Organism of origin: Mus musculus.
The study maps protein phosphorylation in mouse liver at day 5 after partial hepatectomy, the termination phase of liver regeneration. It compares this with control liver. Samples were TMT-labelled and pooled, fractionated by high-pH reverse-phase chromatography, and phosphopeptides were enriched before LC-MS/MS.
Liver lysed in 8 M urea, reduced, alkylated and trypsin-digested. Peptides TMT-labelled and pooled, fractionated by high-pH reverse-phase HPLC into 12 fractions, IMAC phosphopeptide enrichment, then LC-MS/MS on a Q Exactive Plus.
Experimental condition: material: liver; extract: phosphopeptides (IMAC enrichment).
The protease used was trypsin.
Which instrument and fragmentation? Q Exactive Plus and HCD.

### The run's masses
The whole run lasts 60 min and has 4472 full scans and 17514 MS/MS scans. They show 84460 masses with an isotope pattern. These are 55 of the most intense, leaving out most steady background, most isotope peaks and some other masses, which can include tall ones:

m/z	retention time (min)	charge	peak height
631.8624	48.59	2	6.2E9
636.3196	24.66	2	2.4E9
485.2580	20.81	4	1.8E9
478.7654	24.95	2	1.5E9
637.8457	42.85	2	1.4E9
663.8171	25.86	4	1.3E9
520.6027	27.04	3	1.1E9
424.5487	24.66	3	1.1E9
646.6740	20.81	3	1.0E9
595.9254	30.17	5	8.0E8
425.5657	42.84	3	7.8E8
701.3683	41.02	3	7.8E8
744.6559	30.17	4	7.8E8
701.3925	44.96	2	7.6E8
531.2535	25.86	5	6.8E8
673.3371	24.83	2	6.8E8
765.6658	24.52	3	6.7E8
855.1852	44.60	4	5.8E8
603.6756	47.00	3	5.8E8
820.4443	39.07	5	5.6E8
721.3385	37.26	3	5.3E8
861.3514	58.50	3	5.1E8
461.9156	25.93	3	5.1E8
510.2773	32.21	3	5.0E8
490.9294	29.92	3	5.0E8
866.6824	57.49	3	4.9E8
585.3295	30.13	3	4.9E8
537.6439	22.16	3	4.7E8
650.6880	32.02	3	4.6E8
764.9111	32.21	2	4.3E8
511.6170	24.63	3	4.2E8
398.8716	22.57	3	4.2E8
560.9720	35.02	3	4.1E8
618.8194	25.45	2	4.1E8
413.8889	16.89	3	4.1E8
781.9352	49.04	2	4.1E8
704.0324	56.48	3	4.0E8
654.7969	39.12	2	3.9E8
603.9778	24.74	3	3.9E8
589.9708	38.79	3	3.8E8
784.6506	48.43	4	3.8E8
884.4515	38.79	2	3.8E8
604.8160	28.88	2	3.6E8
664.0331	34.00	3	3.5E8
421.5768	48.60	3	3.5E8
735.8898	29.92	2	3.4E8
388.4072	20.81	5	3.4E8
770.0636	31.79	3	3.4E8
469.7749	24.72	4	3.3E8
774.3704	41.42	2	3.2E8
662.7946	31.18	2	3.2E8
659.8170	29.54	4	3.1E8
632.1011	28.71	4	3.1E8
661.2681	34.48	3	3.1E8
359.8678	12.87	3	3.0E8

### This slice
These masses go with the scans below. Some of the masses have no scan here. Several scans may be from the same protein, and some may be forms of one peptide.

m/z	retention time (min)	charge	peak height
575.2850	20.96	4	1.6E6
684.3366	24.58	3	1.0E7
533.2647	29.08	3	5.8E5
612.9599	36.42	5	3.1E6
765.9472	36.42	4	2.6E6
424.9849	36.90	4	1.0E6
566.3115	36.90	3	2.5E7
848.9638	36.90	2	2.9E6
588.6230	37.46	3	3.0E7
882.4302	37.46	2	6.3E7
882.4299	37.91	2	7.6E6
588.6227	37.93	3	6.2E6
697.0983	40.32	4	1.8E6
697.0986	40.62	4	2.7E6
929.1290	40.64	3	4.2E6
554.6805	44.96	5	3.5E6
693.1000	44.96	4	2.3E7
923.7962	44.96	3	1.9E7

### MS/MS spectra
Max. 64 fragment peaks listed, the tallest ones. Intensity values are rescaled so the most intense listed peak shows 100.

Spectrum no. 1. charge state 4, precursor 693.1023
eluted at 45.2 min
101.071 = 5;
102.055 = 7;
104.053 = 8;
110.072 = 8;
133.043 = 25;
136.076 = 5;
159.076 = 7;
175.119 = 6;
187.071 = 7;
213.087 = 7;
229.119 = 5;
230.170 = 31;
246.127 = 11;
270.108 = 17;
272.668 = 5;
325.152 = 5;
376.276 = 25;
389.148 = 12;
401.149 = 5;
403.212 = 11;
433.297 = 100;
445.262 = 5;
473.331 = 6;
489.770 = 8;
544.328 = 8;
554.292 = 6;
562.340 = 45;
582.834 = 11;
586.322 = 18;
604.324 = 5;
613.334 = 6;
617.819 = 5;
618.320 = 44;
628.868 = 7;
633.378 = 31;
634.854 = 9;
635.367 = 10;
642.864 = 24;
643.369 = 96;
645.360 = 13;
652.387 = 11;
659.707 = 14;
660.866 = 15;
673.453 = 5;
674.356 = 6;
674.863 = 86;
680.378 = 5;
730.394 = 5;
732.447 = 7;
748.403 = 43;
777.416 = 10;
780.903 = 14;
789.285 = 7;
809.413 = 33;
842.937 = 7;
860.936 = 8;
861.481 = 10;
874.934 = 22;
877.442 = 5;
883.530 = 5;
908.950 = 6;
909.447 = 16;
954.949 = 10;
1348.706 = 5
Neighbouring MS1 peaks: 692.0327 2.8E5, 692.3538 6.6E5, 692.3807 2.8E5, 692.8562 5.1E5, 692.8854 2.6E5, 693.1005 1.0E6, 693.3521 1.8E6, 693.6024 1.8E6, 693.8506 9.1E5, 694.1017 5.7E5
Labelled peaks: {"imm. Q": 101.071, "imm. E": 102.055, "imm. M": 104.053, "imm. C(cam)": 133.043, "int(DA-CO)": 159.076, "int(DA)": 187.071, "int(PD)": 213.087, "int(ID)": 229.119, "whole tag": 230.170, "int(PDG)": 270.108, "y3-H2O^2+": 272.668, "y1": 376.276, "int(C(cam)ID)": 389.148, "int(PDGM)": 401.149, "y2": 433.297, "b4^2+": 489.770, "y3-H2O": 544.328, "b5^2+": 554.292, "y3": 562.340, "b6^2+": 618.320, "y4": 633.378, "b7^2+": 674.863, "y5-H2O": 730.394, "y5": 748.403, "b9^2+": 780.903, "b10^2+": 809.413, "y6": 861.481, "b11^2+": 874.934, "b12^2+": 954.949}
Match: (tmt)-M(ox)EK(tmt)DEQIPDGMC(cam)IDAEGK(tmt)
ID confidence: 99%

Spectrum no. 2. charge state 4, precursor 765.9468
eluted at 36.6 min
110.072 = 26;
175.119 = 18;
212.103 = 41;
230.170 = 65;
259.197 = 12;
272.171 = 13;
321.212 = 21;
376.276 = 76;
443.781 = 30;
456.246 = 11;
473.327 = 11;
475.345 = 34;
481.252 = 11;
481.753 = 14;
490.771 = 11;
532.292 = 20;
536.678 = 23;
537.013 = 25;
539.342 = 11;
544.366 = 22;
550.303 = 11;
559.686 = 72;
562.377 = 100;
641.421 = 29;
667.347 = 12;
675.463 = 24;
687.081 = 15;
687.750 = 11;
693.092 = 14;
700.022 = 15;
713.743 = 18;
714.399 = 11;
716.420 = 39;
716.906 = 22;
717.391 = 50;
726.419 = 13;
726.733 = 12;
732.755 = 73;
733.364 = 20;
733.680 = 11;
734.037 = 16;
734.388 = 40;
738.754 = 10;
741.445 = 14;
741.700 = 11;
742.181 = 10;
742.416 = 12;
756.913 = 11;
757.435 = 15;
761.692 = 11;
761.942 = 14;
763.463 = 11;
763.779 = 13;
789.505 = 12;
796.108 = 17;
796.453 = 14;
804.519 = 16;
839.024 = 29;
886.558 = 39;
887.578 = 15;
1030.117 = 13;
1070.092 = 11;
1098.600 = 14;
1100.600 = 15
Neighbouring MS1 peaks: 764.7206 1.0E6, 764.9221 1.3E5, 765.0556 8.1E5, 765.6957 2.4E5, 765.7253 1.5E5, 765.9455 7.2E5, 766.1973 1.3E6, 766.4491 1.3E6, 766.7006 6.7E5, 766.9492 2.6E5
Labelled peaks: {"whole tag": 230.170, "y1": 376.276, "y6^2+": 443.781, "y2": 475.345, "b8^3+": 536.678, "b8^3+ M+1": 537.013, "y3-H2O": 544.366, "y3": 562.377, "y4": 675.463, "precursor-H3PO4^4+": 741.445, "precursor-H3PO4^4+ M+1": 741.700, "precursor-NH3^4+": 761.692, "precursor-NH3^4+ M+1": 761.942, "y5": 789.505, "b15^3+": 796.108, "b8^2+": 804.519, "b9-H3PO4^2+": 839.024, "y6": 886.558}
Match: (tmt)-K(tmt)TK(tmt)PPRPDS(ph)PTTTPNISVK(tmt)
ID confidence: 85%
Alternatives: anything else - 15%

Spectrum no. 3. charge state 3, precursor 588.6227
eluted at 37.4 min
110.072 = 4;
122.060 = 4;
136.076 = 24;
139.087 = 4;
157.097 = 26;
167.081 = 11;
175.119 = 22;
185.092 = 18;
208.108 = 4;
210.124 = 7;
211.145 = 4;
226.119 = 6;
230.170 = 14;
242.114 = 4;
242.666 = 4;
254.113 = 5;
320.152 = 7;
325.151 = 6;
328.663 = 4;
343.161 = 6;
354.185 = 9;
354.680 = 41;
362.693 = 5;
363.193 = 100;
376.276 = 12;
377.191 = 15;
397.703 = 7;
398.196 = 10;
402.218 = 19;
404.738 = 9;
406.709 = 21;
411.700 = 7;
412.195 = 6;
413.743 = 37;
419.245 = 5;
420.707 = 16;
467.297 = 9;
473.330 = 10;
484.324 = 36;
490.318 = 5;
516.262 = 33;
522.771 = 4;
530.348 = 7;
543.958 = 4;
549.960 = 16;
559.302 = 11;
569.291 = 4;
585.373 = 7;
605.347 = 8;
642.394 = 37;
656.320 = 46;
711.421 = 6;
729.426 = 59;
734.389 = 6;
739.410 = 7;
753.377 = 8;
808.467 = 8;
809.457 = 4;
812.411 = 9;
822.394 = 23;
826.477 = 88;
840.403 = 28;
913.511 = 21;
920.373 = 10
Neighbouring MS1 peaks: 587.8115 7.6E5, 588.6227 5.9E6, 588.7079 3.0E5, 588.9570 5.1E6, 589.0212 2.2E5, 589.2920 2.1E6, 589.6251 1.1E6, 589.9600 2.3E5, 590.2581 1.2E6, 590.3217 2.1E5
Labelled peaks: {"int(PS-CO)": 157.097, "int(PS-H2O)": 167.081, "y1": 175.119, "int(PS)": 185.092, "int(PL)": 211.145, "whole tag": 230.170, "int(PSG)": 242.114, "y4^2+": 242.666, "int(PSGT)": 343.161, "b2": 402.218, "y8-H2O^2+": 404.738, "y8^2+": 413.743, "y4-NH3": 467.297, "y4": 484.324, "b3": 516.262, "b4-H2O": 569.291, "y5": 585.373, "y6": 642.394, "b5-H3PO4": 656.320, "y7-H2O": 711.421, "y7": 729.426, "b6-H3PO4": 753.377, "y8-H2O": 808.467, "y8-NH3": 809.457, "y8": 826.477, "b7-H3PO4": 840.403, "y9": 913.511, "b7-H2O": 920.373}
Match: (tmt)-GDNAS(ph)PSPSGTPLVR
ID confidence: 99%

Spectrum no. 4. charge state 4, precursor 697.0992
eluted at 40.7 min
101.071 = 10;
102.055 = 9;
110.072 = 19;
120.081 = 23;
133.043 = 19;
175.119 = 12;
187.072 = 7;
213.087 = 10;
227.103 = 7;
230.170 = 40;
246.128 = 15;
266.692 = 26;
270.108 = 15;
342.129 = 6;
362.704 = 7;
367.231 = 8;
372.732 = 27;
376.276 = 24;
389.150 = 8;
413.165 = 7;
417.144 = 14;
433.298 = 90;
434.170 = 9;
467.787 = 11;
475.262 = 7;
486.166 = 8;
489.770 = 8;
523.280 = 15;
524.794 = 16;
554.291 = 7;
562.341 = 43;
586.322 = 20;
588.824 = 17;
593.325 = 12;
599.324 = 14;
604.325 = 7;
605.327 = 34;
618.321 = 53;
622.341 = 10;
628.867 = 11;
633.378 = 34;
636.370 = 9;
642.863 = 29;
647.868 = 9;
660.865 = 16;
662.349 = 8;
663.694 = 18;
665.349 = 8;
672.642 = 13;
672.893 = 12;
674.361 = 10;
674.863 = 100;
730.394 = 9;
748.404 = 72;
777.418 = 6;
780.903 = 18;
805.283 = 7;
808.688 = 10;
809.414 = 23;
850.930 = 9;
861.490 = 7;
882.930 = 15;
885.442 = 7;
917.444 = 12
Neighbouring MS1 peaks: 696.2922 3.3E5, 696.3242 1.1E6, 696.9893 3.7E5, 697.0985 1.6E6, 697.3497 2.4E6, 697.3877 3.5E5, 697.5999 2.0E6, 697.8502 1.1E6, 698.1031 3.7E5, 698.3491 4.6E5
Relative to scan 1, this peptide measures about 15.99 Da heavier. The peaks in common include that scan's b9^2+, b10^2+, y1, y2, y3, y4, y5 and y6. Shifted by that mass, divided by the ion's charge: scan 1's b11^2+ to 882.930.
Labelled peaks: {"imm. Q": 101.071, "imm. E": 102.055, "imm. C(cam)": 133.043, "int(DA)": 187.072, "int(PD)": 213.087, "whole tag": 230.170, "int(PDG)": 270.108, "y1": 376.276, "int(C(cam)ID)": 389.150, "int(PDGM(ox))": 417.144, "y2": 433.298, "b4^2+": 489.770, "b5^2+": 554.291, "y3": 562.341, "b6^2+": 618.321, "y4": 633.378, "b7^2+": 674.863, "y5-H2O": 730.394, "y5": 748.404, "b9^2+": 780.903, "b10^2+": 809.414, "y6": 861.490, "b11^2+": 882.930}
Match: (tmt)-M(ox)EK(tmt)DEQIPDGM(ox)C(cam)IDAEGK(tmt)
ID confidence: 99%

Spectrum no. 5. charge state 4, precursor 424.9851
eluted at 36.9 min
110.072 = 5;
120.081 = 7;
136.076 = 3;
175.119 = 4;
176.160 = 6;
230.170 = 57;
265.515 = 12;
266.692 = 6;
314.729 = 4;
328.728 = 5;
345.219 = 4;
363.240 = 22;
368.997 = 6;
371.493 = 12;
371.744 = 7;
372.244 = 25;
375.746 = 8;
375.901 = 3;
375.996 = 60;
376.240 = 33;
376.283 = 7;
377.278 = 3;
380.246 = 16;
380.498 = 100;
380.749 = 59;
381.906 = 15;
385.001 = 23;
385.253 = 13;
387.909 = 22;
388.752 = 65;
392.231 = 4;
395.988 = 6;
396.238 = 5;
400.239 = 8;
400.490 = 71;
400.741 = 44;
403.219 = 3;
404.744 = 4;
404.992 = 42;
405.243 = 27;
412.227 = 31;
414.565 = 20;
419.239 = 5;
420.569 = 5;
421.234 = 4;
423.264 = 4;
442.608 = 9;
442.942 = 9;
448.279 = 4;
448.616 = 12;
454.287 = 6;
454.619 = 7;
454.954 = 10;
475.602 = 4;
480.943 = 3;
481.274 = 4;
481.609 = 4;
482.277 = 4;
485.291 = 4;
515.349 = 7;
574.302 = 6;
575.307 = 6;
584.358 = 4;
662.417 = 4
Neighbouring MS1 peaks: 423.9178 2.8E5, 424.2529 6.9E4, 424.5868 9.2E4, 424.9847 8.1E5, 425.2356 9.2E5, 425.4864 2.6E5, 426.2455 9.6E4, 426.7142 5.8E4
Labelled peaks: {"imm. F": 120.081, "whole tag": 230.170, "y2^2+": 266.692, "b2-H3PO4^2+": 328.728, "y1": 376.283, "y4-NH3^2+": 380.246, "y4^2+": 388.752, "precursor-H3PO4^4+": 400.490, "precursor-H3PO4^4+ M+1": 400.741, "b3-H3PO4^2+": 412.227, "y5-H3PO4^2+": 423.264, "y2-NH3": 515.349, "y3-NH3": 662.417}
Match: (tmt)-S(ph)K(tmt)S(ph)PFRK(tmt)
ID confidence: 99%

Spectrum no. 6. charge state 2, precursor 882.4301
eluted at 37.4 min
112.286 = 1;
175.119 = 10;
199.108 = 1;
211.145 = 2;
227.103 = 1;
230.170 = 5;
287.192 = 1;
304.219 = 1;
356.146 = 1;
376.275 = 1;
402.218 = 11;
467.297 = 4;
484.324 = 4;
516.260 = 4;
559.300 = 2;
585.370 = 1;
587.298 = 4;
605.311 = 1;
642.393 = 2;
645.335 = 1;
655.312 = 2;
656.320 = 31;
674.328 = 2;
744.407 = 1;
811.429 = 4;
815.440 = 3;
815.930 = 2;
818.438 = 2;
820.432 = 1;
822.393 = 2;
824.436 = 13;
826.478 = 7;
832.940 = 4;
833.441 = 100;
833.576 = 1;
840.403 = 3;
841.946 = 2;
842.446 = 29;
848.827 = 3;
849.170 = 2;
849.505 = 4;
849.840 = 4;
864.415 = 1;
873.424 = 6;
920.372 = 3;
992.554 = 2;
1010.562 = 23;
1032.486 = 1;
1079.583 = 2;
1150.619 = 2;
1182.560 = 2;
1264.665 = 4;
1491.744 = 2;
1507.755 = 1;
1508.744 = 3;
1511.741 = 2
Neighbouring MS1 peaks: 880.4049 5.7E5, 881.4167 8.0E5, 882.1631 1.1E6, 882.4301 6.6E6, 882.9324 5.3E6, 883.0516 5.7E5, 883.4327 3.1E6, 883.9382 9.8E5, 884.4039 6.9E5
Same neutral mass as scan 3, in a different charge state and at about the same time. Recurring here: scan 3's b2, b3, y1, y4, y5, y6 and y8.
Labelled peaks: {"y1": 175.119, "int(TP)": 199.108, "int(PL)": 211.145, "whole tag": 230.170, "b1": 287.192, "b2": 402.218, "y4-NH3": 467.297, "y4": 484.324, "b3": 516.260, "a4": 559.300, "y5": 585.370, "b4": 587.298, "y6": 642.393, "b5-H3PO4": 656.320, "y8": 826.478, "precursor-H3PO4^2+": 833.441, "b7-H3PO4": 840.403, "precursor-H2O^2+": 873.424, "b7-H2O": 920.372, "y10-H2O": 992.554, "y10": 1010.562, "y11-H3PO4": 1079.583, "y12-H3PO4": 1150.619, "b11-H3PO4": 1182.560, "y13-H3PO4": 1264.665}
Match: (tmt)-GDNAS(ph)PSPSGTPLVR
ID confidence: 95%

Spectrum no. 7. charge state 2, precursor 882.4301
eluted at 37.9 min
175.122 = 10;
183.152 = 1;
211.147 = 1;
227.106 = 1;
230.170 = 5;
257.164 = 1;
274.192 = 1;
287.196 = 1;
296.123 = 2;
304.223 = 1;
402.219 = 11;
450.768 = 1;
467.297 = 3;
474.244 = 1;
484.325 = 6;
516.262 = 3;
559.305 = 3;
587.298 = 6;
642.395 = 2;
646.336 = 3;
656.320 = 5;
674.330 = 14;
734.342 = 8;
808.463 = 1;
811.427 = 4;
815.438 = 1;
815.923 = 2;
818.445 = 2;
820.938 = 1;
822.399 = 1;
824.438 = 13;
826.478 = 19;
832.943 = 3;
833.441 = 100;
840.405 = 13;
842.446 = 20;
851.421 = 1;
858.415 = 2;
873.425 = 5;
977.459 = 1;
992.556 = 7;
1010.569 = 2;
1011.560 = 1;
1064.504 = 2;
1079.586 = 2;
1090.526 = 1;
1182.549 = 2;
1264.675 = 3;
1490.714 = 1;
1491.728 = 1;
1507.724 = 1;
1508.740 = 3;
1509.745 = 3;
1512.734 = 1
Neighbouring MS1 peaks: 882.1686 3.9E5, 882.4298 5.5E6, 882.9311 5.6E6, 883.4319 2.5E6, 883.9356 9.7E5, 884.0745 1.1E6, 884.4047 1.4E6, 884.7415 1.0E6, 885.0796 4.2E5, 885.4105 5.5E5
Same precursor as scan 6. A modification may sit on another residue here, which would move the fragments between the two sites. Shared peaks include scan 6's b1, b2, b3, b4, y1, y4, y6 and y8.
Labelled peaks: {"y1": 175.122, "whole tag": 230.170, "y2-NH3": 257.164, "b1": 287.196, "b2": 402.219, "y4-NH3": 467.297, "y4": 484.325, "b3": 516.262, "a4": 559.305, "b4": 587.298, "y6": 642.395, "a5": 646.336, "b5-H2O": 656.320, "b5": 674.330, "y8-H2O": 808.463, "y8": 826.478, "precursor-H3PO4^2+": 833.441, "b7-H3PO4": 840.405, "precursor-H2O^2+": 873.425, "y10-H3PO4": 992.556, "y11-H3PO4": 1079.586, "y10": 1090.526, "b11-H3PO4": 1182.549, "y13-H3PO4": 1264.675}
Match: (tmt)-GDNASPS(ph)PSGTPLVR
ID confidence: 90%
Alternatives: (tmt)-GDNASPSPS(ph)GTPLVR - 5%

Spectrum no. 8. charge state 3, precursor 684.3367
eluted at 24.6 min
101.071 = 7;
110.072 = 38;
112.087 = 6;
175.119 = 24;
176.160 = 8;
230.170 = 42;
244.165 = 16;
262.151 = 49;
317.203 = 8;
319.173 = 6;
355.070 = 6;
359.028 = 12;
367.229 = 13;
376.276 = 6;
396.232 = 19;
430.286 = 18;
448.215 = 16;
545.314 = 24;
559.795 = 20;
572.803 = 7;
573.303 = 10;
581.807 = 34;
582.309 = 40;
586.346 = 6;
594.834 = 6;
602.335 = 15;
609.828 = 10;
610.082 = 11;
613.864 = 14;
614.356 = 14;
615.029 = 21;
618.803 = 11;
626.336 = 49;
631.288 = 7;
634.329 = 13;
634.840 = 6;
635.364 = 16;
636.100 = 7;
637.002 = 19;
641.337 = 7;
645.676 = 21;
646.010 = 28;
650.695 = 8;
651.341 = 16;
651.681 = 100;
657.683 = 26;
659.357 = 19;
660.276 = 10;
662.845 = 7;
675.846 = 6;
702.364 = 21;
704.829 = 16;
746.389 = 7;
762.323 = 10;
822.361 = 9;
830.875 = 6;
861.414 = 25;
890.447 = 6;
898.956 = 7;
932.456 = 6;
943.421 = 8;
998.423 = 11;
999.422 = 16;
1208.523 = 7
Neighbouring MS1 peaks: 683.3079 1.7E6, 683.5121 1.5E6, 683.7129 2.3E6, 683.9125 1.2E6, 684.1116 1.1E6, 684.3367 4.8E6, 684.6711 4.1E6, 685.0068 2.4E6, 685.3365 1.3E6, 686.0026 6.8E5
Labelled peaks: {"imm. H": 110.072, "imm. R-NH3": 112.087, "y1": 175.119, "whole tag": 230.170, "y2": 262.151, "y3": 319.173, "y4": 448.215, "y9^2+": 626.336, "precursor-H3PO4^3+": 651.681, "b5-H3PO4": 702.364}
Match: (tmt)-NTSTS(ph)PHK(tmt)PDEGSR
ID confidence: 50%
Alternatives: (tmt)-NTS(ph)TSPHK(tmt)PDEGSR - 15%; (tmt)-NT(ph)STSPHK(tmt)PDEGSR - 15%; anything else - 20%

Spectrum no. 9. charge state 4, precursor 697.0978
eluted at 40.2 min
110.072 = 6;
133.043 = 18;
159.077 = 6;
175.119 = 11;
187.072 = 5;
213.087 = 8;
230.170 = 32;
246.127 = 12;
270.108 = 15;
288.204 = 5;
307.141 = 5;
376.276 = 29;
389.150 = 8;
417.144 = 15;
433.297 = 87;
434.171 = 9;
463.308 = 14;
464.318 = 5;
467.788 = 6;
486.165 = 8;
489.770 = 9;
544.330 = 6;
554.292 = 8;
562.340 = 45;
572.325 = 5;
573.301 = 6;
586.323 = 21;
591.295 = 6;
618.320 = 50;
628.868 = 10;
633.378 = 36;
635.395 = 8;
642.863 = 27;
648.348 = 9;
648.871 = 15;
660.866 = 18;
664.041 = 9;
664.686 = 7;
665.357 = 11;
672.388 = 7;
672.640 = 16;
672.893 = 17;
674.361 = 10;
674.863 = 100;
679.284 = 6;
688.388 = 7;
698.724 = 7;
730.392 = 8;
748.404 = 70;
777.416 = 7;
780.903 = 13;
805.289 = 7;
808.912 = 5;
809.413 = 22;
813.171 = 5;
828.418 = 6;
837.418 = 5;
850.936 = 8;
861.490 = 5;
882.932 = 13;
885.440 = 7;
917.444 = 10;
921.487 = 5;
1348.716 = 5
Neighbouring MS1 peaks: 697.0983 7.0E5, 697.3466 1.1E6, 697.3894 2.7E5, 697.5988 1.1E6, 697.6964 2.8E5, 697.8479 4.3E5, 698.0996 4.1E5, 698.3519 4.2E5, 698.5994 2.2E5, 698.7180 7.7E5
The same precursor as scan 4 and at about the same time. Shared peaks include that scan's b10^2+, b11^2+, y1, y2, y3, y4, y5 and y6.
Labelled peaks: {"imm. C(cam)": 133.043, "int(DA-CO)": 159.077, "int(DA)": 187.072, "int(PD)": 213.087, "whole tag": 230.170, "int(PDG)": 270.108, "y1": 376.276, "int(C(cam)ID)": 389.150, "int(PDGM(ox))": 417.144, "y2": 433.297, "b4^2+": 489.770, "y3-H2O": 544.330, "b5^2+": 554.292, "y3": 562.340, "b6^2+": 618.320, "y4": 633.378, "b7^2+": 674.863, "y5-H2O": 730.392, "y5": 748.404, "b9^2+": 780.903, "b10^2+": 809.413, "y6": 861.490, "b11^2+": 882.932, "b7": 1348.716}
Match: (tmt)-M(ox)EK(tmt)DEQIPDGM(ox)C(cam)IDAEGK(tmt)
ID confidence: 99%

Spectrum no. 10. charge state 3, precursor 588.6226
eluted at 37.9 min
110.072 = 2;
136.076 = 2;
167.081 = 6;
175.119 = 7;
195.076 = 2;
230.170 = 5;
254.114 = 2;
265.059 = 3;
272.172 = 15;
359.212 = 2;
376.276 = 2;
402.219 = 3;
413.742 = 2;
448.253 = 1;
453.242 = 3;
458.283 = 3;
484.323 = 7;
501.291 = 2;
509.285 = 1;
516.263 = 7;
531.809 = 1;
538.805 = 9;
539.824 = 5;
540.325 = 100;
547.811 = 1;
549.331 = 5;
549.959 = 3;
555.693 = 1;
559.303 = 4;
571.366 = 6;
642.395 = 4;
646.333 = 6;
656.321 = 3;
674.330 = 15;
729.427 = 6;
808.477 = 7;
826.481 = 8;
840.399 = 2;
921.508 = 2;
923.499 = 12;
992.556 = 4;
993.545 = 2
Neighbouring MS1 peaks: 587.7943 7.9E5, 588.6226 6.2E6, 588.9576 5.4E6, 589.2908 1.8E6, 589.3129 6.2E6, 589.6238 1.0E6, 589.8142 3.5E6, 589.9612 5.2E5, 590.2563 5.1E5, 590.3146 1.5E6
The same precursor as scan 3. A modification may sit on another residue here, which would move the fragments between the two sites. Recurring here: scan 3's b2, b3, y1, y4, y6, y7, y8 and y8^2+.
Labelled peaks: {"y1": 175.119, "whole tag": 230.170, "b2": 402.219, "y8^2+": 413.742, "y9-H3PO4^2+": 448.253, "y4": 484.323, "b3": 516.263, "y6": 642.395, "a5": 646.333, "b5-H2O": 656.321, "b5": 674.330, "y7": 729.427, "y8-H2O": 808.477, "y8": 826.481, "b7-H3PO4": 840.399, "y10-H3PO4": 992.556}
Match: (tmt)-GDNASPS(ph)PSGTPLVR
ID confidence: 98%

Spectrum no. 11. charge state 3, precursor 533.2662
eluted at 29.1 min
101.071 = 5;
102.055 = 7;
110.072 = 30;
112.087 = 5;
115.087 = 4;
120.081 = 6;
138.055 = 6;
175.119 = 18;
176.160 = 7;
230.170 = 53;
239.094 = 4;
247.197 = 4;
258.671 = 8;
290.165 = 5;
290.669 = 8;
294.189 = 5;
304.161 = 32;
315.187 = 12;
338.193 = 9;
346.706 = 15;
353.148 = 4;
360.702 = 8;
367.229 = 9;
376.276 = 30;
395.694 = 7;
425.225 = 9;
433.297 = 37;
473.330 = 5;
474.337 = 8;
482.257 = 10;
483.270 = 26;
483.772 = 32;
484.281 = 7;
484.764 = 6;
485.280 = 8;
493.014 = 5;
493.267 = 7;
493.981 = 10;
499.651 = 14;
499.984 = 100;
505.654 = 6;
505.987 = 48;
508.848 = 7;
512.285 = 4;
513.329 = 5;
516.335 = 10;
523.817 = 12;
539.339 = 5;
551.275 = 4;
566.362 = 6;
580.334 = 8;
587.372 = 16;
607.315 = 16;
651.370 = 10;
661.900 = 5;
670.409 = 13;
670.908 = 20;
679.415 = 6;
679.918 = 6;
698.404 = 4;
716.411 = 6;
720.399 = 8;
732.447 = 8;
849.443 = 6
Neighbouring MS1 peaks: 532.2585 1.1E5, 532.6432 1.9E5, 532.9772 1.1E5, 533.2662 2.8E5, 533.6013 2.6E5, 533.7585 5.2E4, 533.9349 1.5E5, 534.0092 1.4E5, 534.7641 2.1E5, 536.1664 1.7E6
Labelled peaks: {"imm. E": 102.055, "imm. H": 110.072, "whole tag": 230.170, "y3-CH4SO^2+": 258.671, "y3^2+": 290.669, "b4-H3PO4^2+": 304.161, "b4^2+": 353.148, "b5-H3PO4^2+": 360.702, "b1": 367.229, "y1": 376.276, "b6-H3PO4^2+": 425.225, "y2": 433.297, "y3-CH4SO": 516.335, "y3": 580.334, "y4-CH4SO": 587.372, "b4-H3PO4": 607.315, "y4": 651.370, "y5-CH4SO": 716.411, "b5-H3PO4": 720.399, "b6-H3PO4": 849.443}
Match: (tmt)-HGS(ph)NLEAM(ox)GK(tmt)
ID confidence: 99%

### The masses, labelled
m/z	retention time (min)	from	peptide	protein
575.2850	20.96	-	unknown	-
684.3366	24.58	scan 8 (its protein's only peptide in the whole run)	(tmt)-NTSTS(ph)PHK(tmt)PDEGSR (site uncertain)	Sox6 (rests on one peptide)
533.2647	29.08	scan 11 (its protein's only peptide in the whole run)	(tmt)-HGS(ph)NLEAM(ox)GK(tmt)	Acat2 (rests on one peptide)
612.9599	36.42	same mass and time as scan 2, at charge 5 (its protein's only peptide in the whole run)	(tmt)-K(tmt)TK(tmt)PPRPDS(ph)PTTTPNISVK(tmt)	Elf1 (rests on one peptide)
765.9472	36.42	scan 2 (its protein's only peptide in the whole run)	(tmt)-K(tmt)TK(tmt)PPRPDS(ph)PTTTPNISVK(tmt)	Elf1 (rests on one peptide)
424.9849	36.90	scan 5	(tmt)-S(ph)K(tmt)S(ph)PFRK(tmt)	Rbm39
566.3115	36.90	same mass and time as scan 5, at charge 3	(tmt)-S(ph)K(tmt)S(ph)PFRK(tmt)	Rbm39
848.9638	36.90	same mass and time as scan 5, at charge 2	(tmt)-S(ph)K(tmt)S(ph)PFRK(tmt)	Rbm39
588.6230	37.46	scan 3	(tmt)-GDNAS(ph)PSPSGTPLVR	Skic2
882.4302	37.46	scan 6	(tmt)-GDNAS(ph)PSPSGTPLVR	Skic2
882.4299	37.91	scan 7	(tmt)-GDNASPS(ph)PSGTPLVR (site uncertain)	Skic2
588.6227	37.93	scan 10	(tmt)-GDNASPS(ph)PSGTPLVR	Skic2
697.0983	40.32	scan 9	(tmt)-M(ox)EK(tmt)DEQIPDGM(ox)C(cam)IDAEGK(tmt)	Rgn
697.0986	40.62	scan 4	(tmt)-M(ox)EK(tmt)DEQIPDGM(ox)C(cam)IDAEGK(tmt)	Rgn
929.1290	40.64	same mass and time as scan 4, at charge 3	(tmt)-M(ox)EK(tmt)DEQIPDGM(ox)C(cam)IDAEGK(tmt)	Rgn
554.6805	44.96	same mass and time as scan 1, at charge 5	(tmt)-M(ox)EK(tmt)DEQIPDGMC(cam)IDAEGK(tmt)	Rgn
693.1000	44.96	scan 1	(tmt)-M(ox)EK(tmt)DEQIPDGMC(cam)IDAEGK(tmt)	Rgn
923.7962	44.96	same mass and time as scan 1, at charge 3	(tmt)-M(ox)EK(tmt)DEQIPDGMC(cam)IDAEGK(tmt)	Rgn